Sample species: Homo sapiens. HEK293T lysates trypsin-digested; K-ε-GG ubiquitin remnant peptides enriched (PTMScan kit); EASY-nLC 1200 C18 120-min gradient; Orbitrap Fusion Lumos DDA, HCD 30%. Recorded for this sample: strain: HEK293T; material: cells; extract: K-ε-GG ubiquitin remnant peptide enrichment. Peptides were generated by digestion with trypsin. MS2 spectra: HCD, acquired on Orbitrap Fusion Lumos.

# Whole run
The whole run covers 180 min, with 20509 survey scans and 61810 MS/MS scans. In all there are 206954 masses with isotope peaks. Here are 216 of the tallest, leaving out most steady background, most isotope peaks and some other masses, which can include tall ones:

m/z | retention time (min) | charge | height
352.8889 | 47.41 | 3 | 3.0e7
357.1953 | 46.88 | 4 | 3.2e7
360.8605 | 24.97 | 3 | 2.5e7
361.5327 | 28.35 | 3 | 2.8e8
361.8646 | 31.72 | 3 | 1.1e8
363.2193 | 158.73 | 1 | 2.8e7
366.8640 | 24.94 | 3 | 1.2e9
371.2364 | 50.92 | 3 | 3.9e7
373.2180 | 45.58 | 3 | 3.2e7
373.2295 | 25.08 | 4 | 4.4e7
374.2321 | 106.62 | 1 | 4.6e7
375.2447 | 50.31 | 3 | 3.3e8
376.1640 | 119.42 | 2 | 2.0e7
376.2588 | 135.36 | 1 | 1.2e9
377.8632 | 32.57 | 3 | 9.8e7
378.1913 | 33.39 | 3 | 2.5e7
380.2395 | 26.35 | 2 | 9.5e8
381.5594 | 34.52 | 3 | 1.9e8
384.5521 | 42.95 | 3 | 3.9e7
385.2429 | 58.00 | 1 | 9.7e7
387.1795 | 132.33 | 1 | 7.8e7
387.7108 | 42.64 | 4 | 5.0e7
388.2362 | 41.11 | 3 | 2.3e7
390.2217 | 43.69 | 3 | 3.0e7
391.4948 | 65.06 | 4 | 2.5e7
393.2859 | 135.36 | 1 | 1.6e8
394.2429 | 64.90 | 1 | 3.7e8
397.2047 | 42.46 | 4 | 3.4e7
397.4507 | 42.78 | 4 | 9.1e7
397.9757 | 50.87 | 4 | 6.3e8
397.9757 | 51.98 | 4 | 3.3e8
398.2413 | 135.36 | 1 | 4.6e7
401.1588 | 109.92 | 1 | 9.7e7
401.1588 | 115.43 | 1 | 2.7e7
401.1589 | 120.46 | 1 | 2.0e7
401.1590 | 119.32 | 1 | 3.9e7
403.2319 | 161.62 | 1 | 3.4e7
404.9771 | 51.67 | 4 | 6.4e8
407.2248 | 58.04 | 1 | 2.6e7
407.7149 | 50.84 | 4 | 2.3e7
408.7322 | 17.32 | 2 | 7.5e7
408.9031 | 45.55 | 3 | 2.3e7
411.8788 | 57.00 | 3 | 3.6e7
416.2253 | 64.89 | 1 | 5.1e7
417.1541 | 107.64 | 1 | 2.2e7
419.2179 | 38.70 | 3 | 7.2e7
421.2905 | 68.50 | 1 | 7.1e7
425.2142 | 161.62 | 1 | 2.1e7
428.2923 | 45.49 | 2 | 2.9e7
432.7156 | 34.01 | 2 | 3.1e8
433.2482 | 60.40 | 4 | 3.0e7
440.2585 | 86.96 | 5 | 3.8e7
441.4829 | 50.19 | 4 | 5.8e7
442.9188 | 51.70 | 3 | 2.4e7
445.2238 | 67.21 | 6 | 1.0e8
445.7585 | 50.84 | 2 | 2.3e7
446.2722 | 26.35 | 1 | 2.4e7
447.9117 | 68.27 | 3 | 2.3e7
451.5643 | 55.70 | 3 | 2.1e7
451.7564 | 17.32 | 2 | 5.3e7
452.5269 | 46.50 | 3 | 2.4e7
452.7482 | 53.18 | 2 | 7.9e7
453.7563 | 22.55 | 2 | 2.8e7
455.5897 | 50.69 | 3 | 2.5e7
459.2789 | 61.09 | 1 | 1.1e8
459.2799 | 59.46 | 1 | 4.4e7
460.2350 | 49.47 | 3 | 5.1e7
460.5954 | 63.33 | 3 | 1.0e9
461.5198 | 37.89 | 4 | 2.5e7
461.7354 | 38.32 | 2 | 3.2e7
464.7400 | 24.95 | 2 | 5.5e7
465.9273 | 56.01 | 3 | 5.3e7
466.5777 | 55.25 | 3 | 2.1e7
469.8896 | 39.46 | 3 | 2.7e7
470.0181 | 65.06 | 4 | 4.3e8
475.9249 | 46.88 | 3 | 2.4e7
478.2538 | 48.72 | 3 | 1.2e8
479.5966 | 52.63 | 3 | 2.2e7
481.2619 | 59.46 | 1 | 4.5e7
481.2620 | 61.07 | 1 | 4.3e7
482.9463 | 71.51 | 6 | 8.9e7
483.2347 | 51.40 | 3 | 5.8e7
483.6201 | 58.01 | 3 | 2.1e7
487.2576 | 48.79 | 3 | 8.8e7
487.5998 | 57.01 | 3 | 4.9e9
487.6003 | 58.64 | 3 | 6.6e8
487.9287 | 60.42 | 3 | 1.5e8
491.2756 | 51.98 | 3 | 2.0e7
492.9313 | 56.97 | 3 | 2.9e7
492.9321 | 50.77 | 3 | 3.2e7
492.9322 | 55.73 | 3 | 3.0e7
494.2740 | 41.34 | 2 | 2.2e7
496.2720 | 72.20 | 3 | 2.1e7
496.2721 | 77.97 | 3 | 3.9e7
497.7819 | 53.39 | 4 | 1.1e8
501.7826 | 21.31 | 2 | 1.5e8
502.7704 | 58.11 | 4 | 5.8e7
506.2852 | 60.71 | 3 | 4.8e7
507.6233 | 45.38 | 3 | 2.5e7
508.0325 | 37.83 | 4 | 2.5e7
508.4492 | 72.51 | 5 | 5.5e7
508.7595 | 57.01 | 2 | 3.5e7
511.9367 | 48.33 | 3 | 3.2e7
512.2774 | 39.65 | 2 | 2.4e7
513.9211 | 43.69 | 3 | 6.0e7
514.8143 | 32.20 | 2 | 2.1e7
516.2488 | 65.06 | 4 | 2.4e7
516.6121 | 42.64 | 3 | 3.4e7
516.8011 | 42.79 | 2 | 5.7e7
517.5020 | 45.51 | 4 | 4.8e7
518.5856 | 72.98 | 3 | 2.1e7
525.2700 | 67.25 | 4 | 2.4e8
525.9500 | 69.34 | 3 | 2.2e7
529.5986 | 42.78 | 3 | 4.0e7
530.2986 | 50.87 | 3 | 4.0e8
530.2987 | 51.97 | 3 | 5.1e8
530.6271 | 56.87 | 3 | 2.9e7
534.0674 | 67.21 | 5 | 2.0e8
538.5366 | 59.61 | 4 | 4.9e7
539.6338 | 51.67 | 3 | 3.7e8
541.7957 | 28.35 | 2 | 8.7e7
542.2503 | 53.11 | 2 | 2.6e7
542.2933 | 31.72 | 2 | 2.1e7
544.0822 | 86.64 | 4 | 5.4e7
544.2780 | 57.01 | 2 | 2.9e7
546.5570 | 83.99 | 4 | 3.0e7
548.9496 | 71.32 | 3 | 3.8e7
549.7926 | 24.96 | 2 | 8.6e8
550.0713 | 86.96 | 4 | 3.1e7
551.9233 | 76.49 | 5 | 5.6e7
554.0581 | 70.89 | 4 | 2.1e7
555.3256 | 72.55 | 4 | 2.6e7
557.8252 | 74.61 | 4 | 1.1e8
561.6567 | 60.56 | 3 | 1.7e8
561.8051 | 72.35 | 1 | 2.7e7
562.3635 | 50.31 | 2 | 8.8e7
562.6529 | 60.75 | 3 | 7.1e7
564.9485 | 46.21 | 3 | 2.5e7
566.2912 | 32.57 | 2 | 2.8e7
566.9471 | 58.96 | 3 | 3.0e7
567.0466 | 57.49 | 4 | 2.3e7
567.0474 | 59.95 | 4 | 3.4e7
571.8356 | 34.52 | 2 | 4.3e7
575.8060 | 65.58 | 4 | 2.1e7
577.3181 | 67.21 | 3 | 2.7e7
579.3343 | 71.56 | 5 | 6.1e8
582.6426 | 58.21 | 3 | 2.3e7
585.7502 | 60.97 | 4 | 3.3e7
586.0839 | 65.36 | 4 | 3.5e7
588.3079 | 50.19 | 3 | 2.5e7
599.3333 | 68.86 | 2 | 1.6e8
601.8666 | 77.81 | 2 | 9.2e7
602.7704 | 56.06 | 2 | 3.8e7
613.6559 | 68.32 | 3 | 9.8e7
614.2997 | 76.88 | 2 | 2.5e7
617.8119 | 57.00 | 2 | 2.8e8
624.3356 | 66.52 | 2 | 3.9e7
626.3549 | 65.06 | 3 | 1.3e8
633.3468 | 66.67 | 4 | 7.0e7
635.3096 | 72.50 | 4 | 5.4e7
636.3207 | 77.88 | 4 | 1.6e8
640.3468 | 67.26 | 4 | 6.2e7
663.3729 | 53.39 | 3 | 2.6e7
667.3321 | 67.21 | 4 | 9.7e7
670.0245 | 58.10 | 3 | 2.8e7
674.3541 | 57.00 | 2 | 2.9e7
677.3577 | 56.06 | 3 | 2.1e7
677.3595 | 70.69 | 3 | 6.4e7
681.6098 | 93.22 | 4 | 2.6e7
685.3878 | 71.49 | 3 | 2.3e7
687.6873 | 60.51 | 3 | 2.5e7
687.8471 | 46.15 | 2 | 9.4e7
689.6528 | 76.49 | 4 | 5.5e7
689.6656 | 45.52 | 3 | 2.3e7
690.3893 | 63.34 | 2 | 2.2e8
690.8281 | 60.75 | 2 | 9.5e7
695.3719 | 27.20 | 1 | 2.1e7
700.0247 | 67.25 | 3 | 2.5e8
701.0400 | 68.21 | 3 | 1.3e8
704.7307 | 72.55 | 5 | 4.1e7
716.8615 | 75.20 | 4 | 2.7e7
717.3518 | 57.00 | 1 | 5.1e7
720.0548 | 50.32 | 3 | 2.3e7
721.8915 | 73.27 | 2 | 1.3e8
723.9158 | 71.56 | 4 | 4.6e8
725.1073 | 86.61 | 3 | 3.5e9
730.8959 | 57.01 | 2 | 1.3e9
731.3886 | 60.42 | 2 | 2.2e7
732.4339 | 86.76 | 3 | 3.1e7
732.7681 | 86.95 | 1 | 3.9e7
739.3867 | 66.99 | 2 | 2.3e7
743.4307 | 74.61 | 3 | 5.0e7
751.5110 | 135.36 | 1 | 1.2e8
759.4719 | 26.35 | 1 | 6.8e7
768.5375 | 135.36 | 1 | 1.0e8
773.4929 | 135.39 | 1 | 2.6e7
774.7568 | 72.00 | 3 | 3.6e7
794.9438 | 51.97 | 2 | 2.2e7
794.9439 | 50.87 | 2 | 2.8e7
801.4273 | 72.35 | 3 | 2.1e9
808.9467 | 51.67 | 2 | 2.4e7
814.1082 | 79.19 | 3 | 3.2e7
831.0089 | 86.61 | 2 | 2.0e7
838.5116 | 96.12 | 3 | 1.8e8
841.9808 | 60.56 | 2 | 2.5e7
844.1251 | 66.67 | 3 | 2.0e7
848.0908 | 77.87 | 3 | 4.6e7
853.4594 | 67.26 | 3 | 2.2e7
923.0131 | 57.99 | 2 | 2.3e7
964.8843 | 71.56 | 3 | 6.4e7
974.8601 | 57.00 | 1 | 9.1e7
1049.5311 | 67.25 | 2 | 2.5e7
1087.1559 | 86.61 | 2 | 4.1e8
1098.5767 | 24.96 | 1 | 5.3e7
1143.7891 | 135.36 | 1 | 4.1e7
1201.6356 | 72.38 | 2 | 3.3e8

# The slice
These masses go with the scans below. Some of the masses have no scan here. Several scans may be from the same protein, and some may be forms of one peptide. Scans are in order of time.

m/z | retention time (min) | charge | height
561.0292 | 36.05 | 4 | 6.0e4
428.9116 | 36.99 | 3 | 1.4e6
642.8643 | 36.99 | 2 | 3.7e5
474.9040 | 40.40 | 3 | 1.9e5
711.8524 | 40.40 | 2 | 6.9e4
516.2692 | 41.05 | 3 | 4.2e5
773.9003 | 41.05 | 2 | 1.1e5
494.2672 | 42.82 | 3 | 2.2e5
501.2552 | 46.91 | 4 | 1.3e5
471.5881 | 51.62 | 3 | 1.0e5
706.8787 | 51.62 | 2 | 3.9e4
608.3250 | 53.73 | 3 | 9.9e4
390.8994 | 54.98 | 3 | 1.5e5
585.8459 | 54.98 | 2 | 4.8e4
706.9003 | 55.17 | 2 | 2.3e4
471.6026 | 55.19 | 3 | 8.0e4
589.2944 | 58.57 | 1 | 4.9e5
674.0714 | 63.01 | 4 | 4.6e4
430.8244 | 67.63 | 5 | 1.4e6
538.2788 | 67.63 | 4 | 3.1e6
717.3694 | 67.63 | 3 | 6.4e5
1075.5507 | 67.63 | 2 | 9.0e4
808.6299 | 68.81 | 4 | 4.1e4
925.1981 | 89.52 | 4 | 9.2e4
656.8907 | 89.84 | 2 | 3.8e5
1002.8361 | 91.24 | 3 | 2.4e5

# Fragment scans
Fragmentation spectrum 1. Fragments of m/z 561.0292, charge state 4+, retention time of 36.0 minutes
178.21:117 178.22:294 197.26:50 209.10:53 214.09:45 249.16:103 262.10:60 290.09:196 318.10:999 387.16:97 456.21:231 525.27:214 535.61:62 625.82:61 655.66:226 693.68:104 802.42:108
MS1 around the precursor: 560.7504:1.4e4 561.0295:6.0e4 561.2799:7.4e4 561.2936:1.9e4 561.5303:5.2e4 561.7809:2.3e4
Rank 1: YLC(+57.02)NSPQKPNDRDHK(+114.04)VR
Confidence: 0.55
Alternatives: YLC(+57.02)NSPQK(+114.04)PNDRDHKVR 0.05; anything else 0.40
Same sequence; the site is what is uncertain.
From: Long-chain fatty acid transport protein 2 (SLC27A2, O14975), if the peptide is right
Labelled peaks, assuming the first:
249.16 → a2
625.82 → y9++
655.66 → y15+++
802.42 → y12++

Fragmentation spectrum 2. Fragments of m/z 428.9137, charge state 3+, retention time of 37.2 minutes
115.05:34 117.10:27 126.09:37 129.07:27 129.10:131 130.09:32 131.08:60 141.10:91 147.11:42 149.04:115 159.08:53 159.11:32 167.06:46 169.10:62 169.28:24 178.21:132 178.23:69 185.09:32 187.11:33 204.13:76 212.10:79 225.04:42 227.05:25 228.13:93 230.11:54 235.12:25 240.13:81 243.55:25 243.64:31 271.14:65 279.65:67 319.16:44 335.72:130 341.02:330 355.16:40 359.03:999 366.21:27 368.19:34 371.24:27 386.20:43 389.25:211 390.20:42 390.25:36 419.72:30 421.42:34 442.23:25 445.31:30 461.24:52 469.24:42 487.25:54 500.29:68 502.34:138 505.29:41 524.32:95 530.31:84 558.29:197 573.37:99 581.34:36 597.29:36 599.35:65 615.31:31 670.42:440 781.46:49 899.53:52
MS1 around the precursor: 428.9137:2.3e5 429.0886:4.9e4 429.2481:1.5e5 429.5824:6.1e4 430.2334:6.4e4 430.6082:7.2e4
Rank 1: ASVQTQPAIK(+114.04)K
Confidence: 0.99
From: BRCA1-associated RING domain protein 1 (BARD1, Q99728)
Labelled peaks:
129.10 → y1-H2O
130.09 → y1-NH3
131.08 → a2
147.11 → y1
159.08 → b2
240.13 → b3-H2O
335.72 → y5++
368.19 → b4-H2O
371.24 → y2-H2O
386.20 → b4
389.25 → y2
469.24 → b5-H2O
487.25 → b5
502.34 → y3
505.29 → y8-H2O++
524.32 → int PAIK(+114.04)
573.37 → y4
597.29 → b6-H2O
615.31 → b6
670.42 → y5
781.46 → y6-NH3
899.53 → y7

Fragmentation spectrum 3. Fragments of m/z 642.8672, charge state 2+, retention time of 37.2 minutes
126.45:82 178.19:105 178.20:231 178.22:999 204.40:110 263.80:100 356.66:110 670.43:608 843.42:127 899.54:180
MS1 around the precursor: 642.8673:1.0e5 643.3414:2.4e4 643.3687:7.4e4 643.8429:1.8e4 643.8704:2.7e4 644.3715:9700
Rank 1: ASVQTQPAIK(+114.04)K
Confidence: 0.55
Alternatives: ASVQTQPAIKK(+114.04) 0.05; anything else 0.40
Same sequence; the site is what is uncertain.
From: BRCA1-associated RING domain protein 1 (BARD1, Q99728), if the peptide is right
Labelled peaks, assuming the first:
670.43 → y5
899.54 → y7

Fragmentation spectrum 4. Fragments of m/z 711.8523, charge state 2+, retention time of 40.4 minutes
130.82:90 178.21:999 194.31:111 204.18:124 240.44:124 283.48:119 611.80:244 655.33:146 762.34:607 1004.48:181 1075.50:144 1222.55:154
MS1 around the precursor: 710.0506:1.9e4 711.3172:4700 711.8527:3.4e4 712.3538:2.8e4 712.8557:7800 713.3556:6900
Rank 1: TVFAK(+114.04)GAASEDGR
Confidence: 0.90
From: Multiple PDZ domain protein (MPDZ, O75970)
Labelled peaks:
611.80 → y11++
762.34 → y8
1004.48 → y9
1075.50 → y10

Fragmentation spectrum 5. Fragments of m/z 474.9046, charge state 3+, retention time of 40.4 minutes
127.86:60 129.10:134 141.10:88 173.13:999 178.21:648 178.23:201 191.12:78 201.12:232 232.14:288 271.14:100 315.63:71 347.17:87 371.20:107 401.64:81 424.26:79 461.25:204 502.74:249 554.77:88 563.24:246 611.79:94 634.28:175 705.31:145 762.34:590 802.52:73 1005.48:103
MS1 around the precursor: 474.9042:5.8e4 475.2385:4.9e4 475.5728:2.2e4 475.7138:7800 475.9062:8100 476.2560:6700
Rank 1: TVFAK(+114.04)GAASEDGR
Confidence: 0.99
From: Multiple PDZ domain protein (MPDZ, O75970)
Labelled peaks:
173.13 → a2
201.12 → b2
232.14 → y2
347.17 → y3
371.20 → int AK(+114.04)G
502.74 → y9++
563.24 → y5
611.79 → y11++
634.28 → y6
705.31 → y7
762.34 → y8

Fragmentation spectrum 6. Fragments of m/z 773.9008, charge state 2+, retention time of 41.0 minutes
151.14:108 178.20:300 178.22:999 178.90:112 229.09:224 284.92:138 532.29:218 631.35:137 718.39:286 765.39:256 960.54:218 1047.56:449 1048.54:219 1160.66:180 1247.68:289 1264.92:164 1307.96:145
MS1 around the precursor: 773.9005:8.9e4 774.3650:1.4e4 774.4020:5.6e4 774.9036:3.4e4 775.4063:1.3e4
Rank 1: NNASLSK(+114.04)SVGVSNR
Confidence: 0.99
From: GRB10-interacting GYF protein 2 (GIGYF2, Q6Y7W6)
Labelled peaks:
229.09 → b2
532.29 → y5
631.35 → y6
718.39 → y7
765.39 → precursor-NH3++
960.54 → y8
1047.56 → y9
1247.68 → y11

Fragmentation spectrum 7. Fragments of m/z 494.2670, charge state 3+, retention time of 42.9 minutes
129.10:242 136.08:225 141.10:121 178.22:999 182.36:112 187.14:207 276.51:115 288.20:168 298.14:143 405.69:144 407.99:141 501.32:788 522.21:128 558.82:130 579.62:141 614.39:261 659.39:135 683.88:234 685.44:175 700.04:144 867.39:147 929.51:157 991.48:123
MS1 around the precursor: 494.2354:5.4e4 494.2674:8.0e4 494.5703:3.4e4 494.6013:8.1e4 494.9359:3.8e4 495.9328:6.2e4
Rank 1: K(+114.04)ATHDEAINVLR
Confidence: 0.90
From: Multiple PDZ domain protein (MPDZ, O75970)
Labelled peaks:
288.20 → y2
501.32 → y4
614.39 → y5
685.44 → y6
867.39 → b7
929.51 → y8

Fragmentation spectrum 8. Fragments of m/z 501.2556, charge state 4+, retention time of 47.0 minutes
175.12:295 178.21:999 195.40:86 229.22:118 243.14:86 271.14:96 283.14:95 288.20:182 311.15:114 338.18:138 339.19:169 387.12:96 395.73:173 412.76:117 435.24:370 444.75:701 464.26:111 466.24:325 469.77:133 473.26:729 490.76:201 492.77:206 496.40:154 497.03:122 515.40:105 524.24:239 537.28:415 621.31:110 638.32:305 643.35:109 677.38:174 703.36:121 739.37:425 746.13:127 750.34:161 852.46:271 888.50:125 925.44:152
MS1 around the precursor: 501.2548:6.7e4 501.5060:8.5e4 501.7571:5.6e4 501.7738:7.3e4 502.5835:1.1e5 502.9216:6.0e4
Rank 1: ATVHDPETGK(+114.04)LTTAQYR
Confidence: 0.99
From: Isoform 2 of Prolyl 4-hydroxylase subunit alpha-1 (P4HA1, P13674-2) (or a close relative)
Labelled peaks:
175.12 → y1
311.15 → b6++
338.18 → y2
466.24 → y3
524.24 → b5
537.28 → y4
621.31 → b6
638.32 → y5
739.37 → y6
750.34 → b7
852.46 → y7

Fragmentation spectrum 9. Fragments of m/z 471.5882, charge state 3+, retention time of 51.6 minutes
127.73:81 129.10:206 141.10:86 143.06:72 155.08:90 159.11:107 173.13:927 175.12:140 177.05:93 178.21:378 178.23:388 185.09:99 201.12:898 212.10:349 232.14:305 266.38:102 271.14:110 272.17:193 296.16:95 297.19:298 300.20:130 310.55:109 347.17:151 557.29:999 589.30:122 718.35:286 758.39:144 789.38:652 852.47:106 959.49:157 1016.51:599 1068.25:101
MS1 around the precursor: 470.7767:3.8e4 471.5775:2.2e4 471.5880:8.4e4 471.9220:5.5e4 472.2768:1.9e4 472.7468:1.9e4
Rank 1: SLVPGGIAEK(+114.04)DGR
Confidence: 0.99
From: Multiple PDZ domain protein (MPDZ, O75970)
Labelled peaks:
155.08 → int PG
173.13 → a2
175.12 → y1
201.12 → b2
212.10 → int PGG
232.14 → y2
300.20 → b3
347.17 → y3
557.29 → y10++
589.30 → y4
718.35 → y5
789.38 → y6
959.49 → y8
1016.51 → y9

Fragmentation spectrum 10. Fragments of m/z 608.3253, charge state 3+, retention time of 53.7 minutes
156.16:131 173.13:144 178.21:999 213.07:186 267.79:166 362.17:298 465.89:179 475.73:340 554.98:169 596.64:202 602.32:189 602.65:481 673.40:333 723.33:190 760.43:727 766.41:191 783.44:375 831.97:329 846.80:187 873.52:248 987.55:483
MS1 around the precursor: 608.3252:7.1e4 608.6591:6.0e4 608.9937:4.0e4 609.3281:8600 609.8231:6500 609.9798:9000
Rank 1: C(+57.02)PNLTHLNLSGNK(+114.04)IK
Confidence: 0.75
Alternatives: C(+57.02)PNLTHLNLSGNKIK(+114.04) 0.25
Same sequence; the site is what is uncertain.
From: Acidic leucine-rich nuclear phosphoprotein 32 family member A (ANP32A, P39687)
Labelled peaks, assuming the first:
362.17 → b6++
475.73 → b8++
554.98 → y14+++
602.32 → precursor-H2O+++
602.65 → precursor-NH3+++
673.40 → y5
723.33 → b6
760.43 → y6
783.44 → y13++
831.97 → y14++
873.52 → y7
987.55 → y8

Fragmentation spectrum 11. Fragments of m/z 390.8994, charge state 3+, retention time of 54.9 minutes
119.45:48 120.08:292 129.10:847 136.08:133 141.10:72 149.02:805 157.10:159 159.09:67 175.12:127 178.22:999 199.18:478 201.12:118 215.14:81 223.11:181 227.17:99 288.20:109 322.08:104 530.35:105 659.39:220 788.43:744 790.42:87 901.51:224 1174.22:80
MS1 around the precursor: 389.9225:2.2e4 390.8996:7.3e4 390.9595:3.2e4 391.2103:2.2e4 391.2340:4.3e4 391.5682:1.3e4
Rank 1: GVLLEEK(+114.04)LR
Confidence: 0.99
From: MICAL-like protein 1 (MICALL1, Q8N3F8)
Labelled peaks:
129.10 → a2
157.10 → b2
175.12 → y1
199.18 → int LL-CO
227.17 → int LL
288.20 → y2
659.39 → y4
788.43 → y5
901.51 → y6

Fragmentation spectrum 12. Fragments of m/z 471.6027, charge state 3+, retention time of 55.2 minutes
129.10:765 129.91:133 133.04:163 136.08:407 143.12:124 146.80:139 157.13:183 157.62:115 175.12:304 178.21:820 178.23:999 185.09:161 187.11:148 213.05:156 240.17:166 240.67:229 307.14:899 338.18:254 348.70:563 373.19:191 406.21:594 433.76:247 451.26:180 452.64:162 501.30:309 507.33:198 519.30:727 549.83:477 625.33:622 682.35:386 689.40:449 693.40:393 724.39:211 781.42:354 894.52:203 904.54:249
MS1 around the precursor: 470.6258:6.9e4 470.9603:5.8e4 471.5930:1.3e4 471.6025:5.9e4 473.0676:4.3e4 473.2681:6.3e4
Rank 1: VPK(+114.04)GEVGLLVC(+57.02)K
Confidence: 0.99
From: Long-chain fatty acid transport protein 2 (SLC27A2, O14975)
Labelled peaks:
129.10 → y1-H2O
133.04 → imm. C(cam)
307.14 → y2
373.19 → int LVC(+57.02)
406.21 → y3
519.30 → y4
625.33 → b5
682.35 → int PK(+114.04)GEVG
689.40 → y6
724.39 → b6
781.42 → b7
894.52 → b8

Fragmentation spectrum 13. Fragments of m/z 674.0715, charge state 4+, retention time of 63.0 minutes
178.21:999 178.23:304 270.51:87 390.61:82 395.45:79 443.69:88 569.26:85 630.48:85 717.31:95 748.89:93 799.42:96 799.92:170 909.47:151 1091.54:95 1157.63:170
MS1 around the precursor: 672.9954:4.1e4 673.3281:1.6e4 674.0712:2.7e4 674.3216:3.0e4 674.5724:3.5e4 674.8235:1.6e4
Rank 1: NPEVEFC(+57.02)GYTTTHPSESK(+114.04)INLR
Confidence: 0.60
Alternatives: anything else 0.40
From: DNA-directed RNA polymerases I and III subunit RPAC2 (POLR1D, P0DPB6), if the peptide is right
Labelled peaks:
569.26 → b5
748.89 → y12++
799.42 → y13++
799.92 → y13++ M+1
909.47 → y15++
1157.63 → y9

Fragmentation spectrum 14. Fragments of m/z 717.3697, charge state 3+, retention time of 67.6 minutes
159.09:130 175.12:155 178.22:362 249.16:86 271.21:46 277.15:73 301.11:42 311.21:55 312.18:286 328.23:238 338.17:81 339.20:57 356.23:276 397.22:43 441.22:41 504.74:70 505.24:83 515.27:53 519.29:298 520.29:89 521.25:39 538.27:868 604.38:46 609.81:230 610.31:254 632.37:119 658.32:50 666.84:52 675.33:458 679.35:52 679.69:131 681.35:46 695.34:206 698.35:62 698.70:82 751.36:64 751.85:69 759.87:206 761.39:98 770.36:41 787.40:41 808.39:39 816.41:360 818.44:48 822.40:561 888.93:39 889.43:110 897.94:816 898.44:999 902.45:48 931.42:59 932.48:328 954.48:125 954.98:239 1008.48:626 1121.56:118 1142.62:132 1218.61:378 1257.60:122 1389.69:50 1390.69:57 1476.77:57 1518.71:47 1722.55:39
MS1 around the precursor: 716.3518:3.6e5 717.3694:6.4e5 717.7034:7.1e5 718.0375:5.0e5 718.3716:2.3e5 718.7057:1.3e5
Rank 1: K(+114.04)LYLEGNPLWFHPEHR
Confidence: 0.99
From: Serine/threonine-protein kinase 11-interacting protein (STK11IP, Q8N1F8)
Labelled peaks:
159.09 → imm. W
175.12 → y1
249.16 → int LY-CO
277.15 → int LY
301.11 → int EGN
312.18 → y2
328.23 → a2
338.17 → y5++
339.20 → b2-NH3
356.23 → b2
397.22 → int PLW
441.22 → y3
504.74 → y7++
505.24 → y7++ M+1
515.27 → b8++
519.29 → b3
538.27 → y4
604.38 → a4
609.81 → y9++
610.31 → y9++ M+1
632.37 → b4
658.32 → y10-NH3++
666.84 → y10++
675.33 → y5
681.35 → int PLWFH
695.34 → y11++
759.87 → y12++
816.41 → y13++
818.44 → b6
822.40 → y6
888.93 → y14-H2O++
889.43 → y14-NH3++
897.94 → y14++
898.44 → y14++ M+1
932.48 → b7
954.48 → y15++
954.98 → y15++ M+1
1008.48 → y7
1121.56 → y8
1142.62 → b9
1218.61 → y9
1389.69 → y11
1390.69 → y11 M+1
1518.71 → y12

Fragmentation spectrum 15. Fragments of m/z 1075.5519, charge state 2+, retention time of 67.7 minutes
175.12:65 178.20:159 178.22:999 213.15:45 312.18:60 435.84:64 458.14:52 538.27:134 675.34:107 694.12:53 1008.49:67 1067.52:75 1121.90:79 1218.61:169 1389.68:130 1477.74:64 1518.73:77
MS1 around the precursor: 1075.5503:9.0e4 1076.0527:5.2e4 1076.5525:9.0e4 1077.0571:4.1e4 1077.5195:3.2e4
The same neutral mass as scan 14, in a different charge state and at about the same time. The peaks in common include that scan's y1, y2, y4, y5, y7, y9, y11 and y12.
Rank 1: K(+114.04)LYLEGNPLWFHPEHR
Confidence: 0.99
From: Serine/threonine-protein kinase 11-interacting protein (STK11IP, Q8N1F8)
Labelled peaks:
175.12 → y1
312.18 → y2
538.27 → y4
675.34 → y5
1008.49 → y7
1218.61 → y9
1389.68 → y11
1518.73 → y12

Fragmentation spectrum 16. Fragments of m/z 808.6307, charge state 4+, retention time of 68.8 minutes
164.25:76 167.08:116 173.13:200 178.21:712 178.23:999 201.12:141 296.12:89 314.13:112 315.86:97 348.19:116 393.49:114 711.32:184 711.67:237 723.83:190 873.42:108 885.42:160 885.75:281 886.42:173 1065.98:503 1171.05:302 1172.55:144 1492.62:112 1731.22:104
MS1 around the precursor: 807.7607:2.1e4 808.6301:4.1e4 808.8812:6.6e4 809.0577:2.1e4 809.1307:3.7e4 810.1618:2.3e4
Rank 1: SLFTEPSEPLPEESK(+114.04)PVEMPFHHC(+57.02)HR
Confidence: 0.60
Alternatives: anything else 0.40
From: Probable proton-coupled zinc antiporter SLC30A3 (SLC30A3, Q99726), if the peptide is right
Labelled peaks:
173.13 → a2
201.12 → b2
314.13 → int EPS
348.19 → b3
723.83 → y11++
885.42 → y21+++
1065.98 → y16++
1171.05 → y18++

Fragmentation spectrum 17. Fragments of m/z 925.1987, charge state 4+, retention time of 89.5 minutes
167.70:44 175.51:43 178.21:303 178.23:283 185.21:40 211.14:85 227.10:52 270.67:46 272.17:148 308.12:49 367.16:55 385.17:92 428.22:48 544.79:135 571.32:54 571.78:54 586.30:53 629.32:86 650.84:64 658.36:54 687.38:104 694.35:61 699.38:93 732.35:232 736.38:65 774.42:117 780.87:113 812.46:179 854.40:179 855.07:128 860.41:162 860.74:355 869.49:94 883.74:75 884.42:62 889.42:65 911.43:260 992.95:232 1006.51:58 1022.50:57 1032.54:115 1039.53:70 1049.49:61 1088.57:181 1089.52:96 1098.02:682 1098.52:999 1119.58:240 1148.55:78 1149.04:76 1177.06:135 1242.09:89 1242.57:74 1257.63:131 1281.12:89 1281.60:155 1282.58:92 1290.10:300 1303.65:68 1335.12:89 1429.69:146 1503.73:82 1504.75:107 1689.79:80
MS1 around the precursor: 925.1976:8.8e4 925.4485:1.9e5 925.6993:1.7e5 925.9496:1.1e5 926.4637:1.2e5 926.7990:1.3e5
Rank 1: GQK(+114.04)GTLIGYSPEGTPLYNFMGDAFQHSSQSIPR
Confidence: 0.99
From: Proton-coupled zinc antiporter SLC30A5 (SLC30A5, Q8TAD4)
Labelled peaks:
211.14 → int PL
272.17 → y2
308.12 → int GYS
385.17 → int PEGT
428.22 → b3
586.30 → b5
629.32 → y11++
687.38 → y6
699.38 → b6
732.35 → y19+++
774.42 → y7
780.87 → y14++
812.46 → b7
854.40 → y15++
860.41 → y23+++
860.74 → y23+++ M+1
869.49 → b8
889.42 → y24+++
911.43 → y16++
992.95 → y17++
1022.50 → y9-NH3
1032.54 → b9
1039.53 → y9
1049.49 → y18++
1089.52 → y19-NH3++
1098.02 → y19++
1098.52 → y19++ M+1
1119.58 → b10
1148.55 → y20++
1177.06 → y21++
1257.63 → y11
1281.60 → y23-NH3++
1290.10 → y23++
1429.69 → y13
1503.73 → b14
1689.79 → y15-H2O

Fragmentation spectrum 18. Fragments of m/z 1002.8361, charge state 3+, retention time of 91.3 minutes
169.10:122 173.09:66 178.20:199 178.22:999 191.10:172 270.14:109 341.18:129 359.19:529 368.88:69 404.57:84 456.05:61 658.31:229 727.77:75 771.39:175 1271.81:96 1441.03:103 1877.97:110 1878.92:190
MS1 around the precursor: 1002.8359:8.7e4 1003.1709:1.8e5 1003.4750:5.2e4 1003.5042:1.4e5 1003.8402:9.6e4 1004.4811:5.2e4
Rank 1: GDDTGVLLPTPGEAQDADLK(+114.04)DVNVIPATA
Confidence: 0.60
Alternatives: anything else 0.40
From: IgG receptor FcRn large subunit p51 (FCGRT, P55899), if the peptide is right
Labelled peaks:
173.09 → y2-H2O
191.10 → y2
270.14 → int PAT
341.18 → y4-H2O
359.19 → y4
658.31 → b7
771.39 → b8

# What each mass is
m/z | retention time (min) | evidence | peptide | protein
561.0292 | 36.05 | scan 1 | YLC(+57.02)NSPQKPNDRDHK(+114.04)VR (uncertain) | SLC27A2, if the peptide is right
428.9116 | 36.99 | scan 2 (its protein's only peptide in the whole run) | ASVQTQPAIK(+114.04)K | BARD1 (rests on one peptide)
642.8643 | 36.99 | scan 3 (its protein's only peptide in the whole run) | ASVQTQPAIK(+114.04)K (uncertain) | BARD1, if the peptide is right (rests on one peptide)
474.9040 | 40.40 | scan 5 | TVFAK(+114.04)GAASEDGR | MPDZ
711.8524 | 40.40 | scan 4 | TVFAK(+114.04)GAASEDGR | MPDZ
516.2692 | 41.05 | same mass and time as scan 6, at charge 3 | NNASLSK(+114.04)SVGVSNR | GIGYF2
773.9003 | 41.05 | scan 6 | NNASLSK(+114.04)SVGVSNR | GIGYF2
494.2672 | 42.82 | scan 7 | K(+114.04)ATHDEAINVLR | MPDZ
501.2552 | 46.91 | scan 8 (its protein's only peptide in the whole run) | ATVHDPETGK(+114.04)LTTAQYR | P4HA1 (or a close relative) (rests on one peptide)
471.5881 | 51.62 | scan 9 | SLVPGGIAEK(+114.04)DGR | MPDZ
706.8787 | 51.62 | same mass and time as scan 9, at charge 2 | SLVPGGIAEK(+114.04)DGR | MPDZ
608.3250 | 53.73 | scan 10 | C(+57.02)PNLTHLNLSGNK(+114.04)IK (site uncertain) | ANP32A
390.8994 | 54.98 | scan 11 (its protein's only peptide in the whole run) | GVLLEEK(+114.04)LR | MICALL1 (rests on one peptide)
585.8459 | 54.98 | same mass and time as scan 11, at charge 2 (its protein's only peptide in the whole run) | GVLLEEK(+114.04)LR | MICALL1 (rests on one peptide)
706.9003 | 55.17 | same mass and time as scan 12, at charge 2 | VPK(+114.04)GEVGLLVC(+57.02)K | SLC27A2
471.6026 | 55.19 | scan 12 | VPK(+114.04)GEVGLLVC(+57.02)K | SLC27A2
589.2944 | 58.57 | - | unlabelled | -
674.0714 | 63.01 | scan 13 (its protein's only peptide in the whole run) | NPEVEFC(+57.02)GYTTTHPSESK(+114.04)INLR (uncertain) | POLR1D, if the peptide is right (rests on one peptide)
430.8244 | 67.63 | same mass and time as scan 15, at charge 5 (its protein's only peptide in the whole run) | K(+114.04)LYLEGNPLWFHPEHR | STK11IP (rests on one peptide)
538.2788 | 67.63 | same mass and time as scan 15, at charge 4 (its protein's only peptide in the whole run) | K(+114.04)LYLEGNPLWFHPEHR | STK11IP (rests on one peptide)
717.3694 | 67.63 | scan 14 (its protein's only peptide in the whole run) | K(+114.04)LYLEGNPLWFHPEHR | STK11IP (rests on one peptide)
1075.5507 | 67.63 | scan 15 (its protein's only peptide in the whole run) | K(+114.04)LYLEGNPLWFHPEHR | STK11IP (rests on one peptide)
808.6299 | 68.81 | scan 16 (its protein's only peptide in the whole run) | SLFTEPSEPLPEESK(+114.04)PVEMPFHHC(+57.02)HR (uncertain) | SLC30A3, if the peptide is right (rests on one peptide)
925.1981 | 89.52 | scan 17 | GQK(+114.04)GTLIGYSPEGTPLYNFMGDAFQHSSQSIPR | SLC30A5
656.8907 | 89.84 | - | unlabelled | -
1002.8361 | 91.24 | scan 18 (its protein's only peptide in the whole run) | GDDTGVLLPTPGEAQDADLK(+114.04)DVNVIPATA (uncertain) | FCGRT, if the peptide is right (rests on one peptide)

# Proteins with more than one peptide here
- Scans 4, 5, 7 and 9: 3 peptides of Multiple PDZ domain protein (MPDZ, O75970). These scans cover residues 732-744, 1687-1698 and 2018-2030 of its 2070 residues.